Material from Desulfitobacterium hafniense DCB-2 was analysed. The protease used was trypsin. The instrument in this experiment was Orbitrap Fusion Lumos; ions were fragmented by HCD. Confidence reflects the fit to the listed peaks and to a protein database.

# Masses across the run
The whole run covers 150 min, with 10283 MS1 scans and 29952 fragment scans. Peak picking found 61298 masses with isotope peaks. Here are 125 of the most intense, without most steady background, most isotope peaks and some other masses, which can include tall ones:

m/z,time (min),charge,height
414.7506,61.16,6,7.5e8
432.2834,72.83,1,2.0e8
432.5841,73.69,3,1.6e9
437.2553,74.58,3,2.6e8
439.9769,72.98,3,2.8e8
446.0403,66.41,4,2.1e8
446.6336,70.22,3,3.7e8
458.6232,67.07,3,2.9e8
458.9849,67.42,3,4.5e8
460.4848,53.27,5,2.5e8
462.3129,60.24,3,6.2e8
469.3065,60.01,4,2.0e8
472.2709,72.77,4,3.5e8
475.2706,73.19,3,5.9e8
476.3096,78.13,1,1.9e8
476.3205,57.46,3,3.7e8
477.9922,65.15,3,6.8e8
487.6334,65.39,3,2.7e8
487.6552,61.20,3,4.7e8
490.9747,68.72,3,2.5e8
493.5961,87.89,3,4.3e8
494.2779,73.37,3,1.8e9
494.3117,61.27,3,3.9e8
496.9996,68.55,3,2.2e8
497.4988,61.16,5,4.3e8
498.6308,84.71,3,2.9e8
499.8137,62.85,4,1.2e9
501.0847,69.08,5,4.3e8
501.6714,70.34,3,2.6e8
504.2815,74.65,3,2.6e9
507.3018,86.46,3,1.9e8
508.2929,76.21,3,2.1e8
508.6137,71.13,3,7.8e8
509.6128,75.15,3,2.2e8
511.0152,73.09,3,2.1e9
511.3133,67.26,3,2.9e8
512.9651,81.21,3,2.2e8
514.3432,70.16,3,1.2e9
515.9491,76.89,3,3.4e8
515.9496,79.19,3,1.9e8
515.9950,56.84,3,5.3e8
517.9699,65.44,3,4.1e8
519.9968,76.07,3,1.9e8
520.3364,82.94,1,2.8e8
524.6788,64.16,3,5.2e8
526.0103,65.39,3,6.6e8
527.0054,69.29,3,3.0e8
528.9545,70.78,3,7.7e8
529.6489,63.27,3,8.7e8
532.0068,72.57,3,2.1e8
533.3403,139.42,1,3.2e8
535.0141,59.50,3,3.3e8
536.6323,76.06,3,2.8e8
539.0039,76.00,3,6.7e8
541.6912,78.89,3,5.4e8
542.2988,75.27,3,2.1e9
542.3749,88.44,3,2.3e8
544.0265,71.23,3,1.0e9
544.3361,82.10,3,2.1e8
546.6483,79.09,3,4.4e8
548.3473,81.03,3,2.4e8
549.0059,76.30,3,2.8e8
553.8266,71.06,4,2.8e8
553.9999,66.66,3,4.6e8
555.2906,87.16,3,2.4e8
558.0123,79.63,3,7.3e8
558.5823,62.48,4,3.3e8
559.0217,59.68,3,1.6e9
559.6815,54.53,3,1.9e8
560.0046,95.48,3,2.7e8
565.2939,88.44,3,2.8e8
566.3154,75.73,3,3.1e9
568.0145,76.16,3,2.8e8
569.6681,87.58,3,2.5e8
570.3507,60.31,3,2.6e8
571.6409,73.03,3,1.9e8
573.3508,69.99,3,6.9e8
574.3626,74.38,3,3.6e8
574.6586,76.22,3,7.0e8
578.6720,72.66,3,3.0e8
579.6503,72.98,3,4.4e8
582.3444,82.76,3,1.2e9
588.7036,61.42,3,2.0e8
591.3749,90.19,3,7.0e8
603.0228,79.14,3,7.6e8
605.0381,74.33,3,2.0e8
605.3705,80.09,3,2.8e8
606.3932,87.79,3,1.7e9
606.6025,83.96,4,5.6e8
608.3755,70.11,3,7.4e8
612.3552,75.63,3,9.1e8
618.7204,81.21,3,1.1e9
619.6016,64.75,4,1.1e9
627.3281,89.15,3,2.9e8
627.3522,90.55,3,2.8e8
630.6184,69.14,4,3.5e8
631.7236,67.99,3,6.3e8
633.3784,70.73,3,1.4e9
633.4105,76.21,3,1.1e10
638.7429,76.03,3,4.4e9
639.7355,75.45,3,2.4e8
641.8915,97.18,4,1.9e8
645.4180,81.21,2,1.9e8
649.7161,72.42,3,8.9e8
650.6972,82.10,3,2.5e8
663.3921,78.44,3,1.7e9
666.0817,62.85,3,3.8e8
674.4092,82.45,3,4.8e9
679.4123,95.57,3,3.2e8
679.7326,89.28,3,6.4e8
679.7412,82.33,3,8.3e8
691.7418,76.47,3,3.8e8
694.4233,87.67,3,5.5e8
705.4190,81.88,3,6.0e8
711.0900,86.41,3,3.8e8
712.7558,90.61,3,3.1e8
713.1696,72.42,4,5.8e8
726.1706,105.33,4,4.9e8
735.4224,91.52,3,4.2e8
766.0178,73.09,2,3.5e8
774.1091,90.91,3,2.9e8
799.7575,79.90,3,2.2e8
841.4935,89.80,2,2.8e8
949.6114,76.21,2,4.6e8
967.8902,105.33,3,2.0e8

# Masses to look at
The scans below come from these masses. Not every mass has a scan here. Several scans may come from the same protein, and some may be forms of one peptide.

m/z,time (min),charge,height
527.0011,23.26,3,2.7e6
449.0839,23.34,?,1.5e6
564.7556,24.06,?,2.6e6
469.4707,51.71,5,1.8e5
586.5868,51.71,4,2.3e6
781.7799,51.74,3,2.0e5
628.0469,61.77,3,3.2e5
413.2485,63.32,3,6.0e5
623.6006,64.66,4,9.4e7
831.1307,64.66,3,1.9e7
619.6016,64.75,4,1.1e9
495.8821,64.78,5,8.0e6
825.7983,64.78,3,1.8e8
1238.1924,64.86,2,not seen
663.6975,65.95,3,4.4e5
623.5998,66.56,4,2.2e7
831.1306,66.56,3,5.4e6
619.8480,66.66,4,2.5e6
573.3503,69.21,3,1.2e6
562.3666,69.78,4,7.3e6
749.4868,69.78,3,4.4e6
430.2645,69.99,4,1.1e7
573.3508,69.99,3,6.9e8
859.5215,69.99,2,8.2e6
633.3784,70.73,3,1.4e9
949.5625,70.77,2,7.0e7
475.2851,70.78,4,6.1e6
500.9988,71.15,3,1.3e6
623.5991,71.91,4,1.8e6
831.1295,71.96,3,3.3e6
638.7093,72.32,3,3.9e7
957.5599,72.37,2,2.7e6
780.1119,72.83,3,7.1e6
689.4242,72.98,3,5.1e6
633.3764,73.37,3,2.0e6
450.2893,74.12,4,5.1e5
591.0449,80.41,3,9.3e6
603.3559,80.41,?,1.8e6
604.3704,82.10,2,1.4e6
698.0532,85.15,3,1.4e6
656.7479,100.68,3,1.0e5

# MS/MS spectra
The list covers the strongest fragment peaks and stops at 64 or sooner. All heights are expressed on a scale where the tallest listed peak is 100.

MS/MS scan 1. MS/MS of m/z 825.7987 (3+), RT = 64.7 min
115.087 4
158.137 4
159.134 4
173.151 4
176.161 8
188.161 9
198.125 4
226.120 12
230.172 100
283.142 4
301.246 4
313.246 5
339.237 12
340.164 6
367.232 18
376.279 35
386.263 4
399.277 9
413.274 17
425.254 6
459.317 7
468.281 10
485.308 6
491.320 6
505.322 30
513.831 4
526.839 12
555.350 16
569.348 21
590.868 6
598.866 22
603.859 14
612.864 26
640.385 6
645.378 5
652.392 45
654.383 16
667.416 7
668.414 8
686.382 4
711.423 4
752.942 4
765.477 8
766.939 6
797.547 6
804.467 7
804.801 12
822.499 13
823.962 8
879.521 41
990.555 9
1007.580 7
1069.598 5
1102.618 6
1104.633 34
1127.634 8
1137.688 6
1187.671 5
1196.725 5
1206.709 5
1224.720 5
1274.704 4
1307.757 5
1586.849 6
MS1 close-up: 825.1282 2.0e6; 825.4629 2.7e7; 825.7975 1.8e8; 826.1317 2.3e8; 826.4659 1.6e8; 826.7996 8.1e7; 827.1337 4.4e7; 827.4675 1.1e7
Proposed peptide: [TMT6plex]-HTK[TMT6plex]PSQSM[Oxidation]PQGGIFEK[TMT6plex]
Estimated confidence: 0.99
From: Large ribosomal subunit protein uL24 (rplX, Q250M1)
Marked peaks: y1 (376.279) | y2 (505.322) | y3 (652.392) | y4 (765.477) | y5 (822.499) | y6 (879.521) | y7 (1007.580) | y8 (1104.633) | b1 (367.232) | b2 (468.281) | b3^2 (413.274) | b6 (1137.688) | b6^2 (569.348) | b7 (1224.720) | b7^2 (612.864) | b8^2 (686.382) | y7-NH3 (990.555) | y9-CH4SO (1187.671) | y10-CH4SO (1274.704) | y13-CH4SO (1586.849) | b7-H2O (1206.709) | b7-H2O^2 (603.859) | b8-CH4SO (1307.757) | a1 (339.237) | a3 (797.547) | a7 (1196.725) | p-CH4SO^3 (804.467) | internal-PQ-CO (198.125) | internal-PQ (226.120) | internal-PQG (283.142) | internal-PQGG (340.164) | internal-TK[TMT6plex] (459.317) | whole tag (230.172) | p-CH4SO^3 13C (804.801)

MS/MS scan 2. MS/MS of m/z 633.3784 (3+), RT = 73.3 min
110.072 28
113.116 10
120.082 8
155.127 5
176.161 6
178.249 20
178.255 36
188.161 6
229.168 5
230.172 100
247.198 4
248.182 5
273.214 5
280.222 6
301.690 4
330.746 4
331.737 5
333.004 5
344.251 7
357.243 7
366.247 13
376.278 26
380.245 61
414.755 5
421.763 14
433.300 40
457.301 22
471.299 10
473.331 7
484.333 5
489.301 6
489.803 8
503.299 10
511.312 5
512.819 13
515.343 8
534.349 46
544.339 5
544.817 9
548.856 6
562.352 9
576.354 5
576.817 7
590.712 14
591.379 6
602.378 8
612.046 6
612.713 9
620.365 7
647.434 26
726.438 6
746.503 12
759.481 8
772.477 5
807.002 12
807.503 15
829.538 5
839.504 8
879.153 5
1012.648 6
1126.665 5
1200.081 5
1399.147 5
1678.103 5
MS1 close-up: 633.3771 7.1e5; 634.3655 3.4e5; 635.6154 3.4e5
Proposed peptide: [TMT6plex]-K[TMT6plex]GDM[Oxidation]VM[Oxidation]VITGK[TMT6plex]
Estimated confidence: 0.99
From: Large ribosomal subunit protein uL24 (rplX, Q250M1)
Marked peaks: y1 (376.278) | y2 (433.300) | y3 (534.349) | y4 (647.434) | y5 (746.503) | b3 (759.481) | b3^2 (380.245) | b5^2 (503.299) | b6^2 (576.817) | y6-CH4SO (829.538) | p-CH4SO^3 (612.046) | whole tag (230.172)

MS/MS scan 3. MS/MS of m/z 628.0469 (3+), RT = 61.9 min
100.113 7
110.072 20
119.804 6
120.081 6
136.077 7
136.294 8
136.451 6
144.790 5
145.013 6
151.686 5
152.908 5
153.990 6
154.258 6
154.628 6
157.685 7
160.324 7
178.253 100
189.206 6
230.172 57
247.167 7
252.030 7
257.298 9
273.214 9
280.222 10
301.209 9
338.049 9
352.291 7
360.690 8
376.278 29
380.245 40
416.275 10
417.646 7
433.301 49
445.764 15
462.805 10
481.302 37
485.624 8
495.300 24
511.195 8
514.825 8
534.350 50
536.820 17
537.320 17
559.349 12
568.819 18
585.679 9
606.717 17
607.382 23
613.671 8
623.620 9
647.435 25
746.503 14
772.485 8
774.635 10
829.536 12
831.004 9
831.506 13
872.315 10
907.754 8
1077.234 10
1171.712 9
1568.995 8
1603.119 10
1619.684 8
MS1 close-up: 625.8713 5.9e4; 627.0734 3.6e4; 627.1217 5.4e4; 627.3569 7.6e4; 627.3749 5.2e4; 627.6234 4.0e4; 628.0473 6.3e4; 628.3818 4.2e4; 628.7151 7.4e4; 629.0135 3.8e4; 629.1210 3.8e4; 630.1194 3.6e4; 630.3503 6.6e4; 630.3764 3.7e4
Compared with scan 2, the neutral mass is about 15.99 Da lighter. Recurring here: scan 2's b3^2, y1, y2, y3, y4 and y5. Moved by the same mass, divided by the ion's charge: that scan's b5^2 to 495.300, b6^2 to 568.819.
Proposed peptide: [TMT6plex]-K[TMT6plex]GDMVM[Oxidation]VITGK[TMT6plex]
Estimated confidence: 0.99
From: Large ribosomal subunit protein uL24 (rplX, Q250M1)
Marked peaks: y1 (376.278) | y2 (433.301) | y3 (534.350) | y4 (647.435) | y5 (746.503) | b3^2 (380.245) | b4^2 (445.764) | b5^2 (495.300) | b6^2 (568.819) | y2-NH3 (416.275) | y6-CH4SO (829.536) | p-CH4SO^3 (606.717) | whole tag (230.172)

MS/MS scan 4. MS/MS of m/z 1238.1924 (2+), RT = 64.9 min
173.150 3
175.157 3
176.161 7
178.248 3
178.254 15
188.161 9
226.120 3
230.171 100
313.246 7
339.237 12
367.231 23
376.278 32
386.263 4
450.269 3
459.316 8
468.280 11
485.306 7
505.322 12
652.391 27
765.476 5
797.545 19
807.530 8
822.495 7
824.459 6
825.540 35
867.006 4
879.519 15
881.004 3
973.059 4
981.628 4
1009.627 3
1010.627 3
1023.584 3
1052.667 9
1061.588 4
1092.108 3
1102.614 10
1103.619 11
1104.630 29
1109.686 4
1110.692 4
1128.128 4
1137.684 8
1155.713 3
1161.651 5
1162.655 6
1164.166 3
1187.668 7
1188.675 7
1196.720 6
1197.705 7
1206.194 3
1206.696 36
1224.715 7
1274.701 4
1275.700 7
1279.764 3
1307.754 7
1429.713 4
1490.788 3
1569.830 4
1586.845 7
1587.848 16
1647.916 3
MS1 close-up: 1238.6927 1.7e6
The same neutral mass as scan 1, at another charge and at about the same time. Shared peaks include scan 1's b7, y1, y2, y3, y4, y5, y6 and y8.
Proposed peptide: [TMT6plex]-HTK[TMT6plex]PSQSM[Oxidation]PQGGIFEK[TMT6plex]
Estimated confidence: 0.99
From: Large ribosomal subunit protein uL24 (rplX, Q250M1)
Marked peaks: y1 (376.278) | y2 (505.322) | y3 (652.391) | y4 (765.476) | y5 (822.495) | y6 (879.519) | y8 (1104.630) | b1 (367.231) | b2 (468.280) | b3 (825.540) | b5 (1009.627) | b6 (1137.684) | b7 (1224.715) | y9-CH4SO (1187.668) | y10-CH4SO (1274.701) | y13-CH4SO (1586.845) | b2-H2O (450.269) | b3-H2O (807.530) | b7-H2O (1206.696) | b8-CH4SO (1307.754) | a1 (339.237) | a3 (797.545) | a5 (981.628) | a6 (1109.686) | a7 (1196.720) | p-CH4SO^2 (1206.194) | internal-PQ (226.120) | internal-TK[TMT6plex] (459.316) | whole tag (230.171) | b5 13C (1010.627) | a6 13C (1110.692) | y9-CH4SO 13C (1188.675)

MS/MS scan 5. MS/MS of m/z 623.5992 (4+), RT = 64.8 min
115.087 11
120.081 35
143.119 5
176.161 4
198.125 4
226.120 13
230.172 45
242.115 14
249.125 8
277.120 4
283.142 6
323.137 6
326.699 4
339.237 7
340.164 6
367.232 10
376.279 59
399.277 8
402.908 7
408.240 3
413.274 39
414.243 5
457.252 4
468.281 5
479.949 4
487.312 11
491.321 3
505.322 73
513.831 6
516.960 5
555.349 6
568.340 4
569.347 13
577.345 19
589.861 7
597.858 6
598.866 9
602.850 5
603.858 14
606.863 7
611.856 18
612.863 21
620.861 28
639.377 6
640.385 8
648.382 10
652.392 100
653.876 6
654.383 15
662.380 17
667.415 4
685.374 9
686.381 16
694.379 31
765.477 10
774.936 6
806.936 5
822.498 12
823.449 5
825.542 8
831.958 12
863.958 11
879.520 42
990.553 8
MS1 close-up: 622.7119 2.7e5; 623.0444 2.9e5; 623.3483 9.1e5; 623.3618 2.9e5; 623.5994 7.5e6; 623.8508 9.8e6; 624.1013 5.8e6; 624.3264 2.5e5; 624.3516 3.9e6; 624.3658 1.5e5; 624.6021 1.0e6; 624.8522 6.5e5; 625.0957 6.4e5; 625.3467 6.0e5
Compared with scan 1, this peptide measures about 15.99 Da heavier. Shared peaks include that scan's b6^2, b7^2, y1, y2, y3, y4, y5 and y6. Shifted by that mass, divided by the ion's charge: scan 1's b8^2 to 694.379.
Proposed peptide: [TMT6plex]-HTK[TMT6plex]PSQSM[Dioxidation]PQGGIFEK[TMT6plex]
Estimated confidence: 0.90
From: Large ribosomal subunit protein uL24 (rplX, Q250M1)
Marked peaks: y1 (376.279) | y2 (505.322) | y3 (652.392) | y3^2 (326.699) | y4 (765.477) | y5 (822.498) | y6 (879.520) | b1 (367.232) | b2 (468.281) | b3 (825.542) | b3^2 (413.274) | b6^2 (569.347) | b7^2 (612.863) | b8^2 (694.379) | b10^2 (806.936) | b12^2 (863.958) | y2-H2O (487.312) | y7-NH3 (990.553) | b7-H2O^2 (603.858) | b8-H2O^2 (685.374) | a1 (339.237) | internal-PQ-CO (198.125) | internal-PQ (226.120) | internal-FE-CO (249.125) | internal-FE (277.120) | internal-PQG (283.142) | internal-PQGG (340.164) | imm. F (120.081) | whole tag (230.172)

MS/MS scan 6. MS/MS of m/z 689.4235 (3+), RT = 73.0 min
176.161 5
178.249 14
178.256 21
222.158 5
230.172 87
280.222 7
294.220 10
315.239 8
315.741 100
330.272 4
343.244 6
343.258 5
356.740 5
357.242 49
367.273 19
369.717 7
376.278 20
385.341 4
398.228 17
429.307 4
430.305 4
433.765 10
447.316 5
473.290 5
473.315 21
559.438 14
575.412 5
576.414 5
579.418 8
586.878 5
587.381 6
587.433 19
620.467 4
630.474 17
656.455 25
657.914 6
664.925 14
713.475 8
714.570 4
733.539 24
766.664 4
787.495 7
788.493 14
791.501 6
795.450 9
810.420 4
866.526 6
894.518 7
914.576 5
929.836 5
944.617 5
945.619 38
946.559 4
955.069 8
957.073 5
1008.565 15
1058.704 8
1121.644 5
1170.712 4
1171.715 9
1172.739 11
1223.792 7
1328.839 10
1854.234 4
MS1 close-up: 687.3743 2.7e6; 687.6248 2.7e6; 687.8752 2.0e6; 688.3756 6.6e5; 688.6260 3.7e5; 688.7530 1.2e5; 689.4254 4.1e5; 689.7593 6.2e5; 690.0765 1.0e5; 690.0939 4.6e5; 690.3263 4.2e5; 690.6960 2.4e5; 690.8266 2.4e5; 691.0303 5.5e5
Proposed peptide: [TMT6plex]-K[TMT6plex]C[Trioxidation]GVNLPDK[TMT6plex]K[TMT6plex]
Estimated confidence: 0.90
From: Large ribosomal subunit protein uL24 (rplX, Q250M1)
Marked peaks: y1 (376.278) | y2 (733.539) | y2^2 (367.273) | y4 (945.619) | y4^2 (473.315) | y5 (1058.704) | y6 (1172.739) | y6^2 (586.878) | y8 (1328.839) | y8^2 (664.925) | b1 (587.433) | b1^2 (294.220) | b2^2 (369.717) | b3 (795.450) | b3^2 (398.228) | b4 (894.518) | b5 (1008.565) | b6 (1121.644) | a1 (559.438) | a4 (866.526) | whole tag (230.172) | y6^2 13C (587.381)

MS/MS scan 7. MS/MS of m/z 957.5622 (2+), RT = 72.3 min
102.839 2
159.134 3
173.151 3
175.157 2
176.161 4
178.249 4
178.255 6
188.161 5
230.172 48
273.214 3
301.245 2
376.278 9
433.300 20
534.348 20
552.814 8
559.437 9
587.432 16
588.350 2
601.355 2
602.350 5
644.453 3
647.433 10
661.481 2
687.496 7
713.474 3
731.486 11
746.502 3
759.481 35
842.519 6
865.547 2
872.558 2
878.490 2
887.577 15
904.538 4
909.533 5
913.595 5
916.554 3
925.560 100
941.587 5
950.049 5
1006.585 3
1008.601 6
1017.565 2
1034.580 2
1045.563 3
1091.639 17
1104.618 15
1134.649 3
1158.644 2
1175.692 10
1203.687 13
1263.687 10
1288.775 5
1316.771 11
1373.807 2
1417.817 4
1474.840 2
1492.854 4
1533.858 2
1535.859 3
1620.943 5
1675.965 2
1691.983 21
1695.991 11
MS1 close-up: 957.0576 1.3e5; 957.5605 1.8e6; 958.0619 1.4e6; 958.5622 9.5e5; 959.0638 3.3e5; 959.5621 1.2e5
Compared with scan 2, the neutral mass is about 16.00 Da heavier. Recurring here: scan 2's b3, y1, y2, y3, y4 and y5.
Proposed peptide: [TMT6plex]-K[TMT6plex]GDM[Oxidation]VM[Dioxidation]VITGK[TMT6plex]
Estimated confidence: 0.90
From: Large ribosomal subunit protein uL24 (rplX, Q250M1)
Marked peaks: y1 (376.278) | y2 (433.300) | y3 (534.348) | y4 (647.433) | y5 (746.502) | y6 (909.533) | y7 (1008.601) | b1 (587.432) | b2 (644.453) | b3 (759.481) | y8-CH4SO (1091.639) | y10-CH4SO (1263.687) | b4-CH4SO (842.519) | b5-CH4SO (941.587) | b6-CH4SO (1104.618) | b7-CH4SO (1203.687) | b8-CH4SO (1316.771) | b9-CH4SO (1417.817) | b10-CH4SO (1474.840) | a1 (559.437) | a3 (731.486) | p-CH4SO^2 (925.560) | whole tag (230.172)

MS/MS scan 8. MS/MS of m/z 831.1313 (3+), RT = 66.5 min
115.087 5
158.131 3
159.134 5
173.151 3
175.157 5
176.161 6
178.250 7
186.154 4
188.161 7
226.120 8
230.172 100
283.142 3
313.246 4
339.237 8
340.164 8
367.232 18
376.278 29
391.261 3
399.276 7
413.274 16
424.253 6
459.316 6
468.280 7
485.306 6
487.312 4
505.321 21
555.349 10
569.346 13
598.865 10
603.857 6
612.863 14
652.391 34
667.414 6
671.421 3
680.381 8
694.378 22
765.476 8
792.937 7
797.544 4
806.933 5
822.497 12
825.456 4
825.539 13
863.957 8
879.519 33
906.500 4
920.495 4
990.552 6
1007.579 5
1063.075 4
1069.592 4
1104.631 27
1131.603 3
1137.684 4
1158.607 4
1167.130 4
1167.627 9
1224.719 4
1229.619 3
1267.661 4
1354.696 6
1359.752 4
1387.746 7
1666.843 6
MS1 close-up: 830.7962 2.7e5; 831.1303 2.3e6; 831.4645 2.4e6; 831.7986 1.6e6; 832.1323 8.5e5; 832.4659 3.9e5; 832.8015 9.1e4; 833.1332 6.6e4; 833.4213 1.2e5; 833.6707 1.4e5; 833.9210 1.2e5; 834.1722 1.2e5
The same neutral mass as scan 5, at another charge, but 2 min later. Recurring here: scan 5's b10^2, b12^2, y1, y2, y3, y4, y5 and y6.
Proposed peptide: [TMT6plex]-HTK[TMT6plex]PSQSM[Dioxidation]PQGGIFEK[TMT6plex]
Estimated confidence: 0.90
From: Large ribosomal subunit protein uL24 (rplX, Q250M1)
Marked peaks: y1 (376.278) | y2 (505.321) | y3 (652.391) | y4 (765.476) | y5 (822.497) | y6 (879.519) | y7 (1007.579) | y8 (1104.631) | y9 (1267.661) | y10 (1354.696) | y13 (1666.843) | y15^2 (1063.075) | b1 (367.232) | b2 (468.280) | b3 (825.539) | b3^2 (413.274) | b6 (1137.684) | b6^2 (569.346) | b7 (1224.719) | b7^2 (612.863) | b8 (1387.746) | b8^2 (694.378) | b10^2 (806.933) | b12^2 (863.957) | b13^2 (920.495) | y2-H2O (487.312) | y7-NH3 (990.552) | b7-H2O^2 (603.857) | a1 (339.237) | a3 (797.544) | a8 (1359.752) | p-NH3^3 (825.456) | internal-PQ (226.120) | internal-PQG (283.142) | internal-PQGG (340.164) | internal-TK[TMT6plex] (459.316) | whole tag (230.172)

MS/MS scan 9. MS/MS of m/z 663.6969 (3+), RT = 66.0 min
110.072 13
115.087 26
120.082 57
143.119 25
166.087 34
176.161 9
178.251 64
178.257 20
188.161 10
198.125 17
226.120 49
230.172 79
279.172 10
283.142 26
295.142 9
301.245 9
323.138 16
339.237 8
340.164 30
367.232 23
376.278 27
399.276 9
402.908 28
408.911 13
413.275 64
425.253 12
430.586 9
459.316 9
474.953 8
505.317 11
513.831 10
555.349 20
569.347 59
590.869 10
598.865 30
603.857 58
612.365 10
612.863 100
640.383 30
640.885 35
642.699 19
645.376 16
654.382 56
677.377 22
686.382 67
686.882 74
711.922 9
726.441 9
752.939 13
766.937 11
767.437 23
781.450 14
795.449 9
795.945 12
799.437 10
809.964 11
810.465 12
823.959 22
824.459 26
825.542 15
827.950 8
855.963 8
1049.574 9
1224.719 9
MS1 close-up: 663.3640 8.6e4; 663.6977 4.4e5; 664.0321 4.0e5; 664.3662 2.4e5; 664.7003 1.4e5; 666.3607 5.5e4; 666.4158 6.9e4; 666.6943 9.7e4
Relative to scan 4, this peptide measures about 486.30 Da lighter. The peaks in common include scan 4's b1, b3 and b7. Shifted by that mass: that scan's y3 to 166.087 (y1 here), y4 to 279.172 (y2 here).
Proposed peptide: [TMT6plex]-HTK[TMT6plex]PSQSM[Oxidation]PQGGIF
Estimated confidence: 0.98
From: Large ribosomal subunit protein uL24 (rplX, Q250M1)
Marked peaks: y1 (166.087) | y2 (279.172) | b1 (367.232) | b3 (825.542) | b3^2 (413.275) | b5^2 (505.317) | b6^2 (569.347) | b7 (1224.719) | b7^2 (612.863) | b8^2 (686.382) | b12^2 (855.963) | b7-H2O^2 (603.857) | b8-H2O^2 (677.377) | a1 (339.237) | internal-PQG (283.142) | internal-PQGG (340.164) | imm. H (110.072) | imm. F (120.082) | whole tag (230.172) | b8^2 13C (686.882)

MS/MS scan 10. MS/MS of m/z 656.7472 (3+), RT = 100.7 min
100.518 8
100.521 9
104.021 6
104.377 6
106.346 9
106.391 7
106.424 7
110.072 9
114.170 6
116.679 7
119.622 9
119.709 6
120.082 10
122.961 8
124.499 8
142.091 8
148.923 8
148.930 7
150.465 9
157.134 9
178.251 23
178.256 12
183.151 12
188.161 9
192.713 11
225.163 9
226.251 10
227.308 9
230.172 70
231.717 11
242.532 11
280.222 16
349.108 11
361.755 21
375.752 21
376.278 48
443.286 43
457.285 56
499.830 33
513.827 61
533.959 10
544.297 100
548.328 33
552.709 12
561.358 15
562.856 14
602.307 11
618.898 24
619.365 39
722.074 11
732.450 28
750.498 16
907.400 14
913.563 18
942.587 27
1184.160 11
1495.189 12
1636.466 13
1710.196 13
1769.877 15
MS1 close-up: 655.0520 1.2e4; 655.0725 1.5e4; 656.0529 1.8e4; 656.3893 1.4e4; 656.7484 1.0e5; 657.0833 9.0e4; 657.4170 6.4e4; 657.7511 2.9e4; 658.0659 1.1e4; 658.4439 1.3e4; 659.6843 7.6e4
Proposed peptide: [TMT6plex]-K[TMT6plex]YYLPLLAGDK[TMT6plex]
Estimated confidence: 0.95
From: Abortive infection protein (Dhaf_3241, B8G1K7)
Marked peaks: y1 (376.278) | y3 (548.328) | y4 (619.365) | y5 (732.450) | y7 (942.587) | b2 (750.498) | b2^2 (375.752) | b3 (913.563) | b3^2 (457.285) | b4^2 (513.827) | b6^2 (618.898) | whole tag (230.172)

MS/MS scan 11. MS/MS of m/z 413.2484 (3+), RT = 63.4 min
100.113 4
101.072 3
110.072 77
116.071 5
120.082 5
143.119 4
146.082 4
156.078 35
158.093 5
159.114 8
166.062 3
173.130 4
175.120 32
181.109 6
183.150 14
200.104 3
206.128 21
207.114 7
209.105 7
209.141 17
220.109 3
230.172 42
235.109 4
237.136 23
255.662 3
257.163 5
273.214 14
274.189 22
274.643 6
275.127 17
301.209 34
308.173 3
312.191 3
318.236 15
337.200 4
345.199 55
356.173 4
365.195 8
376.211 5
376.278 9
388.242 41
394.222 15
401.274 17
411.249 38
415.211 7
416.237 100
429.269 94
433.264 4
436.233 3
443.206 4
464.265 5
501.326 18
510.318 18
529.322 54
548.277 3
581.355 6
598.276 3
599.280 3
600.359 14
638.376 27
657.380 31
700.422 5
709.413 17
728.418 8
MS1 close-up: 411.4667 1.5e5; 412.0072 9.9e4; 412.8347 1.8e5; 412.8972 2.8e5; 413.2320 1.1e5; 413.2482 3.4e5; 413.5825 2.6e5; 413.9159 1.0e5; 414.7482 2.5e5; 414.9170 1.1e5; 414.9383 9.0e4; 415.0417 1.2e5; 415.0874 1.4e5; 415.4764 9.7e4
Proposed peptide: [TMT6plex]-DAIAGAVHVR
Estimated confidence: 0.99
From: Phenylalanine--tRNA ligase beta subunit (pheT, B8G0L9)
Marked peaks: y1 (175.120) | y2 (274.189) | y3 (411.249) | y3^2 (206.128) | y4 (510.318) | y4^2 (255.662) | y5 (581.355) | y6 (638.376) | y7 (709.413) | b1 (345.199) | b2 (416.237) | b3 (529.322) | b4 (600.359) | b5 (657.380) | b6 (728.418) | y1-NH3 (158.093) | y2-NH3 (257.163) | y3-NH3 (394.222) | a2 (388.242) | a3 (501.326) | a6 (700.422) | internal-AGA (200.104) | internal-VH-CO (209.141) | internal-VH (237.136) | internal-AVH (308.173) | internal-GAVH (365.195) | imm. H (110.072) | whole tag (230.172)

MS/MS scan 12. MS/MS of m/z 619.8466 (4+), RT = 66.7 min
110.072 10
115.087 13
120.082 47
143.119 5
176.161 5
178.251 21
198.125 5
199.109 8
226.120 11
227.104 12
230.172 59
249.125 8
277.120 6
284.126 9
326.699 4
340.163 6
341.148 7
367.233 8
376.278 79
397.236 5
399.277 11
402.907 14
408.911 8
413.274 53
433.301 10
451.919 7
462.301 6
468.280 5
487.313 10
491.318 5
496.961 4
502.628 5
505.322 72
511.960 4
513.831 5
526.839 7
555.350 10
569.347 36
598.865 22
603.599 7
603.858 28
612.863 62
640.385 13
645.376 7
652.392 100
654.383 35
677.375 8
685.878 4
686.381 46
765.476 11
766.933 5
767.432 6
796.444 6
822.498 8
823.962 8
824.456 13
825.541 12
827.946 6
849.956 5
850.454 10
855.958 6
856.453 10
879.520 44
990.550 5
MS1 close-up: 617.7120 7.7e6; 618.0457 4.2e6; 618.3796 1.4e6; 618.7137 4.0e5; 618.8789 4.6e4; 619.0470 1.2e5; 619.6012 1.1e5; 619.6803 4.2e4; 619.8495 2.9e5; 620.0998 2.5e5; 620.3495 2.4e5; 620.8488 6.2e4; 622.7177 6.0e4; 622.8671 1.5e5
Against scan 1, this peptide measures about 0.98 Da heavier. Shared peaks include scan 1's b7^2, b8^2, y1, y2, y3, y4, y5 and y6.
Proposed peptide: [TMT6plex]-HTK[TMT6plex]PSQSM[Oxidation]PQ[Deamidated]GGIFEK[TMT6plex]
Estimated confidence: 0.95
From: Large ribosomal subunit protein uL24 (rplX, Q250M1)
Marked peaks: y1 (376.278) | y2 (505.322) | y3 (652.392) | y3^2 (326.699) | y4 (765.476) | y5 (822.498) | y6 (879.520) | b1 (367.233) | b2 (468.280) | b3 (825.541) | b3^2 (413.274) | b6^2 (569.347) | b7^2 (612.863) | b7^3 (408.911) | b8^2 (686.381) | b11^2 (827.946) | b12^2 (856.453) | y2-H2O (487.313) | y7-H2O (990.550) | b7-H2O^2 (603.858) | b8-H2O^2 (677.375) | internal-PQ[Deamidated]-CO (199.109) | internal-PQ[Deamidated] (227.104) | internal-FE-CO (249.125) | internal-FE (277.120) | internal-PQ[Deamidated]G (284.126) | internal-PQ[Deamidated]GG (341.148) | imm. H (110.072) | imm. F (120.082) | whole tag (230.172)

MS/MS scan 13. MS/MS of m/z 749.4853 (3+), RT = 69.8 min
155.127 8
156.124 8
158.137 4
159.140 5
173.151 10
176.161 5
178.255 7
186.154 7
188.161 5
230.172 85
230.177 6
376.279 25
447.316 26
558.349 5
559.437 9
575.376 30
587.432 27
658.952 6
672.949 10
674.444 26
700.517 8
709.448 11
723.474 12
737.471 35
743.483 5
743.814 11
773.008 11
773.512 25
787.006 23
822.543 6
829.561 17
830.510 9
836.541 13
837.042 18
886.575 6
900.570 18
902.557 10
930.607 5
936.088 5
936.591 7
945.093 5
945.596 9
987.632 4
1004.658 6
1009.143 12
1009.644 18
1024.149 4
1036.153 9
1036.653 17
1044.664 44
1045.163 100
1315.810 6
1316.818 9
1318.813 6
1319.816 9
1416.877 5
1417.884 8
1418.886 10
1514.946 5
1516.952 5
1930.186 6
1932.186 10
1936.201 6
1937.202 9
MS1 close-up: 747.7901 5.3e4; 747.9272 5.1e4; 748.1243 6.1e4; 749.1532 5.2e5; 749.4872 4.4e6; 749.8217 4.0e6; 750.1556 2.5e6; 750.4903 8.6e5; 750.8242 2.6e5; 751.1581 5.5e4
Proposed peptide: [TMT6plex]-K[TMT6plex]LETGK[TMT6plex]EVVQAK[TMT6plex]
Estimated confidence: 0.99
From: Electron transfer flavoprotein small subunit (Dhaf_2776, B8FX81)
Marked peaks: y1 (376.279) | y2 (447.316) | y3 (575.376) | y4 (674.444) | y5 (773.512) | y6 (902.557) | y9 (1417.884) | y9^2 (709.448) | y11^2 (830.510) | b1 (587.432) | b2 (700.517) | b3 (829.561) | b4 (930.607) | b5 (987.632) | b6^2 (672.949) | b7^2 (737.471) | b8^2 (787.006) | b9^2 (836.541) | b10^2 (900.570) | b11^2 (936.088) | y3-NH3 (558.349) | a1 (559.437) | p-H2O^3 (743.483) | p-NH3^3 (743.814) | whole tag (230.172) | b9^2 13C (837.042) | b11^2 13C (936.591) | y9 13C (1418.886)

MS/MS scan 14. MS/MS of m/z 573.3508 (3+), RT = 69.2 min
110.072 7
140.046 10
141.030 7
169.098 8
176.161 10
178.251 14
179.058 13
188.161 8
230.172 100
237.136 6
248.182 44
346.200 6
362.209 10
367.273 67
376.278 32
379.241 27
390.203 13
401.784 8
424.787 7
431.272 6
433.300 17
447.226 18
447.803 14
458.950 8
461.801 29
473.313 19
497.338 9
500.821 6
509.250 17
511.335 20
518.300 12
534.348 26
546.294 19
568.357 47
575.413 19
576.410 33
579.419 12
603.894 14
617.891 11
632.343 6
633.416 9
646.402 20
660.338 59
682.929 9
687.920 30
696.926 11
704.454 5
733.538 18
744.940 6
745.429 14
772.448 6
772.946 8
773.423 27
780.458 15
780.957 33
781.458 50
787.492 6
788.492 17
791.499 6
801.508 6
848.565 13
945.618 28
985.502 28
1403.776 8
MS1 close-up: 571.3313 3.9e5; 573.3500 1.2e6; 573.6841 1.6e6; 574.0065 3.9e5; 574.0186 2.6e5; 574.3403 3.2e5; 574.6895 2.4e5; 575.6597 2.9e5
Relative to scan 6, the neutral mass is about 348.22 Da lighter. The peaks in common include that scan's y1, y2, y2^2, y4 and y4^2. Moved by the same mass: scan 6's b3 to 447.226 (b2 here), b4 to 546.294 (b3 here), b5 to 660.338 (b4 here), b6 to 773.423 (b5 here).
Proposed peptide: [TMT6plex]-C[Carbamidomethyl]GVNLPDK[TMT6plex]K[TMT6plex]
Estimated confidence: 0.99
From: Large ribosomal subunit protein uL24 (rplX, Q250M1)
Marked peaks: y1 (376.278) | y2 (733.538) | y2^2 (367.273) | y3 (848.565) | y3^2 (424.787) | y4 (945.618) | y4^2 (473.313) | b1 (390.203) | b2 (447.226) | b3 (546.294) | b4 (660.338) | b5 (773.423) | b7 (985.502) | a1 (362.209) | a3 (518.300) | a4 (632.343) | a5 (745.429) | whole tag (230.172)

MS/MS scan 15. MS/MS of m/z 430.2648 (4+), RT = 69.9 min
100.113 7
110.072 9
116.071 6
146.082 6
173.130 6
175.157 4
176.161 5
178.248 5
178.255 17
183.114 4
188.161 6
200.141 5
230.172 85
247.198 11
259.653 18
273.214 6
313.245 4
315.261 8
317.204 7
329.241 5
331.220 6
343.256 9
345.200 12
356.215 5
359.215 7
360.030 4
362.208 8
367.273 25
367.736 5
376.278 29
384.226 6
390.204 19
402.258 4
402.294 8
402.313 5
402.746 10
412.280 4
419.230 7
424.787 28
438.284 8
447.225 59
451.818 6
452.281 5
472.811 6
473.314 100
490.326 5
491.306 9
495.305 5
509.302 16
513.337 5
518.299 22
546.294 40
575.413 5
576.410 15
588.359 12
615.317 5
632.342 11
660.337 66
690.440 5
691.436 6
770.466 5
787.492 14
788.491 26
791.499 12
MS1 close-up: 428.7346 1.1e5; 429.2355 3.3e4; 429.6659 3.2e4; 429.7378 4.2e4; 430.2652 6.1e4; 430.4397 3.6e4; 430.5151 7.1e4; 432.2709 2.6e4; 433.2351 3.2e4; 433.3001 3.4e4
The same neutral mass as scan 14, at another charge. Shared peaks include that scan's b1, b2, b3, b4, y1, y2^2, y3^2 and y4^2.
Proposed peptide: [TMT6plex]-C[Carbamidomethyl]GVNLPDK[TMT6plex]K[TMT6plex]
Estimated confidence: 0.99
From: Large ribosomal subunit protein uL24 (rplX, Q250M1)
Marked peaks: y1 (376.278) | y2^2 (367.273) | y3^2 (424.787) | y4^2 (473.314) | b1 (390.204) | b2 (447.225) | b3 (546.294) | b4 (660.337) | a1 (362.208) | a2 (419.230) | a3 (518.299) | a4 (632.342) | internal-GVNL (384.226) | whole tag (230.172)

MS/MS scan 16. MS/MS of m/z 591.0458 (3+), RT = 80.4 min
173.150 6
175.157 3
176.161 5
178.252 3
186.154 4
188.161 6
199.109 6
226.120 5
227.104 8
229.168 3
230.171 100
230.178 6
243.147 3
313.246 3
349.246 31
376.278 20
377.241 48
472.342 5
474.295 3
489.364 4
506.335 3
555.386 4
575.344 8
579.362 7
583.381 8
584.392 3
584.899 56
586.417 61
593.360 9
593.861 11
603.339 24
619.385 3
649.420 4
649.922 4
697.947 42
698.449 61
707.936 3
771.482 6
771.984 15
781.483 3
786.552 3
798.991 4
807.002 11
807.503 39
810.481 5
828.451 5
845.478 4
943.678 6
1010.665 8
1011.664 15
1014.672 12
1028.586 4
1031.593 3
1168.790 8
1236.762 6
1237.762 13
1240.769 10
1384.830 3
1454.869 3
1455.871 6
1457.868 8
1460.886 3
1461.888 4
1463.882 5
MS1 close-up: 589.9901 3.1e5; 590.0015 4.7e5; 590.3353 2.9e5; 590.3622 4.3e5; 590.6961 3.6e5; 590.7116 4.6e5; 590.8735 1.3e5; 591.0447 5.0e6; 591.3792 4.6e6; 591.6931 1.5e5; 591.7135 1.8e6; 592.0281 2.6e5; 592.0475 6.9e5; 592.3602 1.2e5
Proposed peptide: [TMT6plex]-FPEPQK[TMT6plex]PLK[TMT6plex]
Estimated confidence: 0.99
From: 4Fe-4S ferredoxin iron-sulfur binding domain-containing protein (Dhaf_4394, B8FVJ7)
Marked peaks: y1 (376.278) | y2 (489.364) | y3 (586.417) | y4 (943.678) | y4^2 (472.342) | y6 (1168.790) | y6^2 (584.899) | y7^2 (649.420) | y8^2 (697.947) | b1 (377.241) | b2 (474.295) | b3 (603.339) | b5 (828.451) | b6^2 (593.360) | a1 (349.246) | a3 (575.344) | internal-PE-CO (199.109) | internal-PQ (226.120) | internal-PE (227.104) | internal-PQK[TMT6plex] (583.381) | whole tag (230.171) | b6^2 13C (593.861) | y7^2 13C (649.922) | y8^2 13C (698.449)

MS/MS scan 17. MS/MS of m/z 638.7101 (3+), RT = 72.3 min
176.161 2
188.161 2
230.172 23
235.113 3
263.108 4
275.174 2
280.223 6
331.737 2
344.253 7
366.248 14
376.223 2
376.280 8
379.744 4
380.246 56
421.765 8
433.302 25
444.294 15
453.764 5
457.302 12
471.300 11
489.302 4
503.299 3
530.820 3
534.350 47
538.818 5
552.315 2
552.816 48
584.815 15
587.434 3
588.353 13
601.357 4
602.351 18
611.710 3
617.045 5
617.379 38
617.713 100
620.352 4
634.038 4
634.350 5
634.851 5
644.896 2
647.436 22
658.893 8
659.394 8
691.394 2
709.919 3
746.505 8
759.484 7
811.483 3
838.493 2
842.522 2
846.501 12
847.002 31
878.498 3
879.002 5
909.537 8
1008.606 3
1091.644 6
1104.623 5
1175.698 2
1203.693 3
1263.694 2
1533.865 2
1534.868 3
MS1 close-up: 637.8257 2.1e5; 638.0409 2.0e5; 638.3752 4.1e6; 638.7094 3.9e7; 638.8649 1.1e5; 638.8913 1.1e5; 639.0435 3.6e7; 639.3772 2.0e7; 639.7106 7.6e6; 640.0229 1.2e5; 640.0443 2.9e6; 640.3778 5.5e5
Same neutral mass as scan 7, at another charge and at about the same time. Shared peaks include scan 7's b3, y1, y2, y3, y4, y5, y6 and y7.
Proposed peptide: [TMT6plex]-K[TMT6plex]GDM[Oxidation]VM[Dioxidation]VITGK[TMT6plex]
Estimated confidence: 0.90
From: Large ribosomal subunit protein uL24 (rplX, Q250M1)
Marked peaks: y1 (376.280) | y2 (433.302) | y3 (534.350) | y4 (647.436) | y5 (746.505) | y6 (909.537) | y7 (1008.606) | b1 (587.434) | b3 (759.484) | b3^2 (380.246) | b4^2 (453.764) | b5^2 (503.299) | b6^2 (584.815) | b7^2 (634.350) | y8-CH4SO (1091.644) | y10-CH4SO (1263.694) | b4-CH4SO (842.522) | b6-CH4SO (1104.623) | b7-CH4SO (1203.693) | p-CH4SO^3 (617.379) | whole tag (230.172) | b7^2 13C (634.851)

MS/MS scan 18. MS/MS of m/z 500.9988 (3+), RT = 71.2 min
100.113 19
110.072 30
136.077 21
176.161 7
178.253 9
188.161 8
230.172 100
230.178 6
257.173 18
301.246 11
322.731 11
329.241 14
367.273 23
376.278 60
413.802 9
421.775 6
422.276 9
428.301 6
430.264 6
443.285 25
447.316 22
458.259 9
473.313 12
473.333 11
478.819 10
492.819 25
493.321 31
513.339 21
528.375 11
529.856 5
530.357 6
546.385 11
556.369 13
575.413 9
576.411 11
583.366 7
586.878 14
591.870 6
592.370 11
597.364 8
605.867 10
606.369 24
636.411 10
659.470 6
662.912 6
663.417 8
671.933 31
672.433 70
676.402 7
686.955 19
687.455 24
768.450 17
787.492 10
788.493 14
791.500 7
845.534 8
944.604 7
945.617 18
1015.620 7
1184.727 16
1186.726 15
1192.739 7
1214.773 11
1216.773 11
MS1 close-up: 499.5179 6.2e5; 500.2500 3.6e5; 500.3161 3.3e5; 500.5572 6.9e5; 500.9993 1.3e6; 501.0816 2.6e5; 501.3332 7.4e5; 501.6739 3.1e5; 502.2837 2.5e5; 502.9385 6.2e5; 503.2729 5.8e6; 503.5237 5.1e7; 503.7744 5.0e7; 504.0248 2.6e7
Relative to scan 15, this peptide measures about 217.06 Da lighter. The peaks in common include scan 15's y1, y2^2 and y4^2. Shifted by that mass: that scan's b3 to 329.241 (b1 here), b4 to 443.285 (b2 here).
Proposed peptide: [TMT6plex]-VNLPDK[TMT6plex]K[TMT6plex]
Estimated confidence: 0.98
From: Large ribosomal subunit protein uL24 (rplX, Q250M1)
Marked peaks: y1 (376.278) | y2^2 (367.273) | y4 (945.617) | y4^2 (473.313) | y5^2 (529.856) | y6^2 (586.878) | b1 (329.241) | b2 (443.285) | b3 (556.369) | b5 (768.450) | a1 (301.246) | a3 (528.375) | whole tag (230.172) | y5^2 13C (530.357)

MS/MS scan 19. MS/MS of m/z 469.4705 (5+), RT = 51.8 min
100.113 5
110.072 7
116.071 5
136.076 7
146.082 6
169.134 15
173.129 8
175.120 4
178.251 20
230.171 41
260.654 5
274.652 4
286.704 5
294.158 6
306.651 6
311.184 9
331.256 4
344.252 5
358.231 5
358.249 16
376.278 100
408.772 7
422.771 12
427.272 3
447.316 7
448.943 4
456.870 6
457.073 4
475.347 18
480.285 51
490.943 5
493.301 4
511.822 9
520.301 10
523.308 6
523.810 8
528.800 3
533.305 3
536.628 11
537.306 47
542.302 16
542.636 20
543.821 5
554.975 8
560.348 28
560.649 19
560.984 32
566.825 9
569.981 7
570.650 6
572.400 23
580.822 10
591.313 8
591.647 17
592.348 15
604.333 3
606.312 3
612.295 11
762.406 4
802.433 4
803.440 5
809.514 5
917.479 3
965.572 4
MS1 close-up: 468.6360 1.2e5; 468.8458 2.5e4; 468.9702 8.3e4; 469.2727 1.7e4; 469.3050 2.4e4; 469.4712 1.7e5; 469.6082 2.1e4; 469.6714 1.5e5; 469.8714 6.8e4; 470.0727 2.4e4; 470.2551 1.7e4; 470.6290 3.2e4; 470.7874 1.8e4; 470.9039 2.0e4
Proposed peptide: [TMT6plex]-QK[TMT6plex]EDNSPGRPGM[Oxidation]PVK[TMT6plex]
Estimated confidence: 0.99
From: 4Fe-4S ferredoxin iron-sulfur binding domain-containing protein (Dhaf_4394, B8FVJ7)
Marked peaks: y1 (376.278) | y2 (475.347) | y3 (572.400) | y3^2 (286.704) | y8^2 (543.821) | y9^2 (592.348) | b1 (358.231) | b2^2 (358.249) | b3^2 (422.771) | b4^2 (480.285) | b5^2 (537.306) | b6^2 (580.822) | b9^3 (490.943) | b11^3 (542.302) | b12^3 (591.313) | y6-CH4SO (809.514) | y8-CH4SO^2 (511.822) | y9-CH4SO^2 (560.348) | internal-PGR (311.184) | internal-PGRPGM[Oxidation] (612.295) | whole tag (230.171) | b11^3 13C (542.636) | b12^3 13C (591.647)

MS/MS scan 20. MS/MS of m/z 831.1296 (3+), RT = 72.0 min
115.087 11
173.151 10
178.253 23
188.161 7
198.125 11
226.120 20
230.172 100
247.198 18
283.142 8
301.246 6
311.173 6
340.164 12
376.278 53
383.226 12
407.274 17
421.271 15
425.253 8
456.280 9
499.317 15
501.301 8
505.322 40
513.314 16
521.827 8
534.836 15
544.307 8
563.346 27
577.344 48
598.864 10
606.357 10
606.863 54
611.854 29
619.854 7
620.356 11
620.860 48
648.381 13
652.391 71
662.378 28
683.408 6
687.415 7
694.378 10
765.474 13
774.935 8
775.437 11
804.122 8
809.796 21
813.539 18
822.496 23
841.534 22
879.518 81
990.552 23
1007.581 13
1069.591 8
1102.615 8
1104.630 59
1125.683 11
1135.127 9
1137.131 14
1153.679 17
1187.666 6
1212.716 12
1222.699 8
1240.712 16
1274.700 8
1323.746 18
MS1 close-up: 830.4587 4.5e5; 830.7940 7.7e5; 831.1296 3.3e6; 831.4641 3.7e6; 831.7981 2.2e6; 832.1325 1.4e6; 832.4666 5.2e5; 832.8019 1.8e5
Relative to scan 1, the neutral mass is about 15.99 Da heavier. The peaks in common include scan 1's y1, y2, y3, y4, y5, y6, y7 and y8. Moved by the same mass, divided by the ion's charge: that scan's b1 to 383.226, b3^2 to 421.271, b6 to 1153.679, b6^2 to 577.344, b7 to 1240.712.
Proposed peptide: [TMT6plex]-H[Oxidation]TK[TMT6plex]PSQSM[Oxidation]PQGGIFEK[TMT6plex]
Estimated confidence: 0.90
From: Large ribosomal subunit protein uL24 (rplX, Q250M1)
Marked peaks: y1 (376.278) | y2 (505.322) | y3 (652.391) | y4 (765.474) | y5 (822.496) | y6 (879.518) | y7 (1007.581) | y8 (1104.630) | b1 (383.226) | b3 (841.534) | b3^2 (421.271) | b5^2 (513.314) | b6 (1153.679) | b6^2 (577.344) | b7 (1240.712) | b7^2 (620.860) | b8^2 (694.378) | y7-NH3 (990.552) | y8-NH3^2 (544.307) | y9-CH4SO (1187.666) | y10-CH4SO (1274.700) | b7-H2O (1222.699) | b7-H2O^2 (611.854) | b8-CH4SO (1323.746) | a2 (456.280) | a3 (813.539) | a6 (1125.683) | a7 (1212.716) | p-CH4SO^3 (809.796) | internal-PQ-CO (198.125) | internal-PQ (226.120) | internal-PQG (283.142) | internal-PQGG (340.164) | whole tag (230.172)

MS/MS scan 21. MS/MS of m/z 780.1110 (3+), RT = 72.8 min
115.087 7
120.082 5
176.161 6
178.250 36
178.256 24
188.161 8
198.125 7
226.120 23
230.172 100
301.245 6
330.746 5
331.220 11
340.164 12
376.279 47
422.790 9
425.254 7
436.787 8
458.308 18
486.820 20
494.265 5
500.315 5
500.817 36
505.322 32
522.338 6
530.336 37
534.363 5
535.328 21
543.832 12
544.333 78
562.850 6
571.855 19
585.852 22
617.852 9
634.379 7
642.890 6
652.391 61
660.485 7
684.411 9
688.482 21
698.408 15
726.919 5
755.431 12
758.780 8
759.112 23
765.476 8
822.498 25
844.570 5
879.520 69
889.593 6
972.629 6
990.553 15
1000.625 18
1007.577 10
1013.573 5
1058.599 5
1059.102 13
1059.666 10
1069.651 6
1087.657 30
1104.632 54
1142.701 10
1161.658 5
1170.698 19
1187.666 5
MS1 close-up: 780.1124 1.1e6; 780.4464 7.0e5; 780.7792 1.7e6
Relative to scan 4, this peptide measures about 137.06 Da lighter. Recurring here: scan 4's y1, y2, y3, y4, y5, y6 and y8. Shifted by that mass: that scan's b2 to 331.220 (b1 here), b3 to 688.482 (b2 here), b6 to 1000.625 (b5 here), b7 to 1087.657 (b6 here).
Proposed peptide: [TMT6plex]-TK[TMT6plex]PSQSM[Oxidation]PQGGIFEK[TMT6plex]
Estimated confidence: 0.99
From: Large ribosomal subunit protein uL24 (rplX, Q250M1)
Marked peaks: y1 (376.279) | y2 (505.322) | y3 (652.391) | y4 (765.476) | y5 (822.498) | y6 (879.520) | y7 (1007.577) | y8 (1104.632) | b1 (331.220) | b2 (688.482) | b4^2 (436.787) | b5 (1000.625) | b5^2 (500.817) | b6 (1087.657) | b6^2 (544.333) | b7^2 (617.852) | y3-H2O (634.379) | y7-NH3 (990.553) | y9-CH4SO (1187.666) | b6-H2O (1069.651) | b6-H2O^2 (535.328) | b7-CH4SO (1170.698) | a2 (660.485) | a5 (972.629) | a6 (1059.666) | p-CH4SO^3 (758.780) | internal-PQ-CO (198.125) | internal-PQ (226.120) | internal-PQGG (340.164) | imm. F (120.082) | whole tag (230.172)

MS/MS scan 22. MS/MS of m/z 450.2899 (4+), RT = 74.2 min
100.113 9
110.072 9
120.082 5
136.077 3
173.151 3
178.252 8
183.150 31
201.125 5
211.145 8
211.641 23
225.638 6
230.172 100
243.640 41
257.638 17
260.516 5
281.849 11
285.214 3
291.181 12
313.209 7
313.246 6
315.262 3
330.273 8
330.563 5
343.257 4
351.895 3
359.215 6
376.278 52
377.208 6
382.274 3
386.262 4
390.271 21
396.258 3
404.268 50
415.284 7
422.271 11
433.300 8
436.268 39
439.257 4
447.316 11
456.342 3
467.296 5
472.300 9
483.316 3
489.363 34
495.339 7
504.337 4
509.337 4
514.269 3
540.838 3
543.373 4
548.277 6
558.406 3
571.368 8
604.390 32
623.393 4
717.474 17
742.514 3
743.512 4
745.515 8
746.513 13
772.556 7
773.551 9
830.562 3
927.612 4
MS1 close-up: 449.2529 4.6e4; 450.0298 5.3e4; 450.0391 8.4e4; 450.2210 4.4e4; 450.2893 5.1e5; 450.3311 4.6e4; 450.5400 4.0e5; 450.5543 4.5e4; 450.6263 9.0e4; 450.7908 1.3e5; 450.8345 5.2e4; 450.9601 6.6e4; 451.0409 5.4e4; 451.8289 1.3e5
Proposed peptide: [TMT6plex]-M[Oxidation]HK[TMT6plex]PILDLK[TMT6plex]
Estimated confidence: 0.99
From: ABC transporter related (Dhaf_0275, B8G0S4)
Marked peaks: y1 (376.278) | y2 (489.363) | y3 (604.390) | y4 (717.474) | y5 (830.562) | y6 (927.612) | b1 (377.208) | b2 (514.269) | b2^2 (257.638) | b3^2 (436.268) | b3^3 (291.181) | internal-PILD (439.257) | imm. H (110.072) | whole tag (230.172)

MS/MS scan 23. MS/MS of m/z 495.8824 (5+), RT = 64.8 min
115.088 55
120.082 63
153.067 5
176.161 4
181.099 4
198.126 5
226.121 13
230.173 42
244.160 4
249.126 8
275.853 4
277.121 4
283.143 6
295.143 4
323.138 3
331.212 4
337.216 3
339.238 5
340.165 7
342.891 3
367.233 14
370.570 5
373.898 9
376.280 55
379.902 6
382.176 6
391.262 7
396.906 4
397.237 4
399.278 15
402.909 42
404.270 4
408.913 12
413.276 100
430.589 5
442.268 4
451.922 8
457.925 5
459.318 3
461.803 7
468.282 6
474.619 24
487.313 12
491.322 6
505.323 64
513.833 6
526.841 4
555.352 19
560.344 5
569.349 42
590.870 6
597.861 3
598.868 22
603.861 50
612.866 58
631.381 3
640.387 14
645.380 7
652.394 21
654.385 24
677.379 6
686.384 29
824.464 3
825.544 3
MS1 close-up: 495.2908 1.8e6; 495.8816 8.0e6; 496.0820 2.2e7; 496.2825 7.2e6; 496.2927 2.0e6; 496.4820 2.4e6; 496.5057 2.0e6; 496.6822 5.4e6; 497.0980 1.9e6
Same neutral mass as scan 1, in a different charge state and at about the same time. Recurring here: scan 1's b2, b3^2, b6^2, b7^2, b8^2, y1, y2 and y3.
Proposed peptide: [TMT6plex]-HTK[TMT6plex]PSQSM[Oxidation]PQGGIFEK[TMT6plex]
Estimated confidence: 0.99
From: Large ribosomal subunit protein uL24 (rplX, Q250M1)
Marked peaks: y1 (376.280) | y2 (505.323) | y3 (652.394) | b1 (367.233) | b2 (468.282) | b3 (825.544) | b3^2 (413.276) | b3^3 (275.853) | b4^2 (461.803) | b5^3 (337.216) | b6^2 (569.349) | b6^3 (379.902) | b7^2 (612.866) | b7^3 (408.913) | b8^2 (686.384) | b8^3 (457.925) | y2-H2O (487.313) | y2-H2O^2 (244.160) | b3-H2O^2 (404.270) | b6-H2O^2 (560.344) | b7-H2O^2 (603.861) | b8-H2O^2 (677.379) | a1 (339.238) | internal-PQ-CO (198.126) | internal-PQ (226.121) | internal-FE-CO (249.126) | internal-FE (277.121) | internal-PQG (283.143) | internal-PQGG (340.165) | internal-TK[TMT6plex] (459.318) | imm. F (120.082) | whole tag (230.173)

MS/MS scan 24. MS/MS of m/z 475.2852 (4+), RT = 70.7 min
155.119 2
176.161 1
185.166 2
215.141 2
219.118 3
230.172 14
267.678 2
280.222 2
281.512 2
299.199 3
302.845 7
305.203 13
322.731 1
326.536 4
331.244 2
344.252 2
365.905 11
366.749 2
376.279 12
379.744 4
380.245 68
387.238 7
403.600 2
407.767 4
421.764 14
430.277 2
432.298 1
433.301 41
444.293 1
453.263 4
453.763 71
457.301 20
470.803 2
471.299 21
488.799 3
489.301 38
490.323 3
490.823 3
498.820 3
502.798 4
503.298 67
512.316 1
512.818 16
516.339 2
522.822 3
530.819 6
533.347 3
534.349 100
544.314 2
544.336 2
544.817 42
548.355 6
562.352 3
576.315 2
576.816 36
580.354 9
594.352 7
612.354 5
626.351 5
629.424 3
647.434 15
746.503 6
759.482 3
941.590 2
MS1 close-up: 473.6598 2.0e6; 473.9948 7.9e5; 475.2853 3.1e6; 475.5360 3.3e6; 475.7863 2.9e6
Same neutral mass as scan 2, in a different charge state, but 3 min earlier. Shared peaks include that scan's b3^2, b5^2, b6^2, y1, y2, y3, y4 and y5.
Proposed peptide: [TMT6plex]-K[TMT6plex]GDM[Oxidation]VM[Oxidation]VITGK[TMT6plex]
Estimated confidence: 0.99
From: Large ribosomal subunit protein uL24 (rplX, Q250M1)
Marked peaks: y1 (376.279) | y2 (433.301) | y3 (534.349) | y3^2 (267.678) | y4 (647.434) | y5 (746.503) | b2^2 (322.731) | b3 (759.482) | b3^2 (380.245) | b4^2 (453.763) | b5^2 (503.298) | b6^2 (576.816) | b7^2 (626.351) | y3-H2O (516.339) | y4-H2O (629.424) | b5-CH4SO (941.590) | internal-IT (215.141) | whole tag (230.172)

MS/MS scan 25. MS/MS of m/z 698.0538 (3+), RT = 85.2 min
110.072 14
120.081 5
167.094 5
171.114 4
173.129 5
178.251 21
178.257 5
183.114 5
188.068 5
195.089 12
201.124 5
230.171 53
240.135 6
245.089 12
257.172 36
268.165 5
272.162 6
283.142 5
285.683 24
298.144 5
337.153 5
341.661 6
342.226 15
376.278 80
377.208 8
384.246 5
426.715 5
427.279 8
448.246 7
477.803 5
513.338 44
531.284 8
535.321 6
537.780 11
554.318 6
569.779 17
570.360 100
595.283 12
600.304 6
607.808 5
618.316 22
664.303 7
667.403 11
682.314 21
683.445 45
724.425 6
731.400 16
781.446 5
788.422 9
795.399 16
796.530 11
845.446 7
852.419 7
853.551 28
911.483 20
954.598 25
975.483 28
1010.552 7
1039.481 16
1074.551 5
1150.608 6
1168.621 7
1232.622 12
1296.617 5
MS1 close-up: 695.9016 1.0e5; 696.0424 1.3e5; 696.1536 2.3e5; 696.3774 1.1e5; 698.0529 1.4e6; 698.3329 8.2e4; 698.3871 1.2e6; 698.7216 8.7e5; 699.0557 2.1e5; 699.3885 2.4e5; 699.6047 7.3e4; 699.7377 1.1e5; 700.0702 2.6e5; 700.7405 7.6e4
Proposed peptide: [TMT6plex]-M[Oxidation]AM[Dioxidation]SLGGNVTGLLGHK[TMT6plex]
Estimated confidence: 0.85
From: FAD linked oxidase domain protein (Dhaf_4383, B8FVI6)
Marked peaks: y1 (376.278) | y2 (513.338) | y2^2 (257.172) | y3 (570.360) | y3^2 (285.683) | y4 (683.445) | y4^2 (342.226) | y5 (796.530) | y6 (853.551) | y6^2 (427.279) | y7 (954.598) | y7^2 (477.803) | b1 (377.208) | b2 (448.246) | b8 (1039.481) | b11 (1296.617) | b2-CH4SO (384.246) | b8-CH4SO (975.483) | b9-CH4SO (1074.551) | b11-CH4SO (1232.622) | internal-GH-CO (167.094) | internal-LG (171.114) | internal-SL-CO (173.129) | internal-SL-H2O (183.114) | internal-GH (195.089) | internal-SL (201.124) | internal-TGL (272.162) | imm. H (110.072) | whole tag (230.171)

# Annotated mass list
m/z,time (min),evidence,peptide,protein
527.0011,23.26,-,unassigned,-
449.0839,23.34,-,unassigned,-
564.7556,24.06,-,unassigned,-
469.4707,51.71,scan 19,[TMT6plex]-QK[TMT6plex]EDNSPGRPGM[Oxidation]PVK[TMT6plex],4Fe-4S ferredoxin iron-sulfur binding domain-containing protein (B8FVJ7)
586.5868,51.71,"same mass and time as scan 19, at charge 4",[TMT6plex]-QK[TMT6plex]EDNSPGRPGM[Oxidation]PVK[TMT6plex],4Fe-4S ferredoxin iron-sulfur binding domain-containing protein (B8FVJ7)
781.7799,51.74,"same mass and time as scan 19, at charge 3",[TMT6plex]-QK[TMT6plex]EDNSPGRPGM[Oxidation]PVK[TMT6plex],4Fe-4S ferredoxin iron-sulfur binding domain-containing protein (B8FVJ7)
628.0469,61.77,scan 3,[TMT6plex]-K[TMT6plex]GDMVM[Oxidation]VITGK[TMT6plex],rplX
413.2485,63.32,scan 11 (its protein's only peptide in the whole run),[TMT6plex]-DAIAGAVHVR,pheT (rests on one peptide)
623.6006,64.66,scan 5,[TMT6plex]-HTK[TMT6plex]PSQSM[Dioxidation]PQGGIFEK[TMT6plex],rplX
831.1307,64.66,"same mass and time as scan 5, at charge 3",[TMT6plex]-HTK[TMT6plex]PSQSM[Dioxidation]PQGGIFEK[TMT6plex],rplX
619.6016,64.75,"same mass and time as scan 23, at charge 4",[TMT6plex]-HTK[TMT6plex]PSQSM[Oxidation]PQGGIFEK[TMT6plex],rplX
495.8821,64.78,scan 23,[TMT6plex]-HTK[TMT6plex]PSQSM[Oxidation]PQGGIFEK[TMT6plex],rplX
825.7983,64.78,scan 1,[TMT6plex]-HTK[TMT6plex]PSQSM[Oxidation]PQGGIFEK[TMT6plex],rplX
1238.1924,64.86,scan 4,[TMT6plex]-HTK[TMT6plex]PSQSM[Oxidation]PQGGIFEK[TMT6plex],rplX
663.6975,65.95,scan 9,[TMT6plex]-HTK[TMT6plex]PSQSM[Oxidation]PQGGIF,rplX
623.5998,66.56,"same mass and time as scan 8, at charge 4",[TMT6plex]-HTK[TMT6plex]PSQSM[Dioxidation]PQGGIFEK[TMT6plex],rplX
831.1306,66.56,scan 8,[TMT6plex]-HTK[TMT6plex]PSQSM[Dioxidation]PQGGIFEK[TMT6plex],rplX
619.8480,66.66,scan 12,[TMT6plex]-HTK[TMT6plex]PSQSM[Oxidation]PQ[Deamidated]GGIFEK[TMT6plex],rplX
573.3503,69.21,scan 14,[TMT6plex]-C[Carbamidomethyl]GVNLPDK[TMT6plex]K[TMT6plex],rplX
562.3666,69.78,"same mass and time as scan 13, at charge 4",[TMT6plex]-K[TMT6plex]LETGK[TMT6plex]EVVQAK[TMT6plex],Electron transfer flavoprotein small subunit (B8FX81)
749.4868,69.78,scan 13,[TMT6plex]-K[TMT6plex]LETGK[TMT6plex]EVVQAK[TMT6plex],Electron transfer flavoprotein small subunit (B8FX81)
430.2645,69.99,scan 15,[TMT6plex]-C[Carbamidomethyl]GVNLPDK[TMT6plex]K[TMT6plex],rplX
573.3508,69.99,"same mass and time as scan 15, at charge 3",[TMT6plex]-C[Carbamidomethyl]GVNLPDK[TMT6plex]K[TMT6plex],rplX
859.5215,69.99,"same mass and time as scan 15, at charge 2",[TMT6plex]-C[Carbamidomethyl]GVNLPDK[TMT6plex]K[TMT6plex],rplX
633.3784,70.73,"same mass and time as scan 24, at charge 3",[TMT6plex]-K[TMT6plex]GDM[Oxidation]VM[Oxidation]VITGK[TMT6plex],rplX
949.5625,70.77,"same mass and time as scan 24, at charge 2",[TMT6plex]-K[TMT6plex]GDM[Oxidation]VM[Oxidation]VITGK[TMT6plex],rplX
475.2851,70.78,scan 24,[TMT6plex]-K[TMT6plex]GDM[Oxidation]VM[Oxidation]VITGK[TMT6plex],rplX
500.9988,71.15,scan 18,[TMT6plex]-VNLPDK[TMT6plex]K[TMT6plex],rplX
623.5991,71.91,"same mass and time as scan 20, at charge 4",[TMT6plex]-H[Oxidation]TK[TMT6plex]PSQSM[Oxidation]PQGGIFEK[TMT6plex],rplX
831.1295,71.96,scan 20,[TMT6plex]-H[Oxidation]TK[TMT6plex]PSQSM[Oxidation]PQGGIFEK[TMT6plex],rplX
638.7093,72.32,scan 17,[TMT6plex]-K[TMT6plex]GDM[Oxidation]VM[Dioxidation]VITGK[TMT6plex],rplX
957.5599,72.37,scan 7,[TMT6plex]-K[TMT6plex]GDM[Oxidation]VM[Dioxidation]VITGK[TMT6plex],rplX
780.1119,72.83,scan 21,[TMT6plex]-TK[TMT6plex]PSQSM[Oxidation]PQGGIFEK[TMT6plex],rplX
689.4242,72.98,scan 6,[TMT6plex]-K[TMT6plex]C[Trioxidation]GVNLPDK[TMT6plex]K[TMT6plex],rplX
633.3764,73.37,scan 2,[TMT6plex]-K[TMT6plex]GDM[Oxidation]VM[Oxidation]VITGK[TMT6plex],rplX
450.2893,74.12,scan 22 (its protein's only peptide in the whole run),[TMT6plex]-M[Oxidation]HK[TMT6plex]PILDLK[TMT6plex],ABC transporter related (B8G0S4) (rests on one peptide)
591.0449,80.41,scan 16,[TMT6plex]-FPEPQK[TMT6plex]PLK[TMT6plex],4Fe-4S ferredoxin iron-sulfur binding domain-containing protein (B8FVJ7)
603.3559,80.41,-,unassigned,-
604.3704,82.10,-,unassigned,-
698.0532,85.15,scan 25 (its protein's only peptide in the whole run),[TMT6plex]-M[Oxidation]AM[Dioxidation]SLGGNVTGLLGHK[TMT6plex],FAD linked oxidase domain protein (B8FVI6) (rests on one peptide)
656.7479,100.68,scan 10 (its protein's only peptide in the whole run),[TMT6plex]-K[TMT6plex]YYLPLLAGDK[TMT6plex],Abortive infection protein (B8G1K7) (rests on one peptide)

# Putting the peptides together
- Scans 1, 2, 3, 4, 5, 6, 7, 8, 9, 12, 14, 15, 17, 18, 20, 21, 23 and 24: 7 peptides of Large ribosomal subunit protein uL24 (rplX, Q250M1). These scans cover residues 12-22, 51-66 and 103-112 of its 112 residues.
- Scans 16 and 19: 2 peptides of 4Fe-4S ferredoxin iron-sulfur binding domain-containing protein (Dhaf_4394, B8FVJ7). These scans cover residues 74-82 and 282-296 of its 356 residues.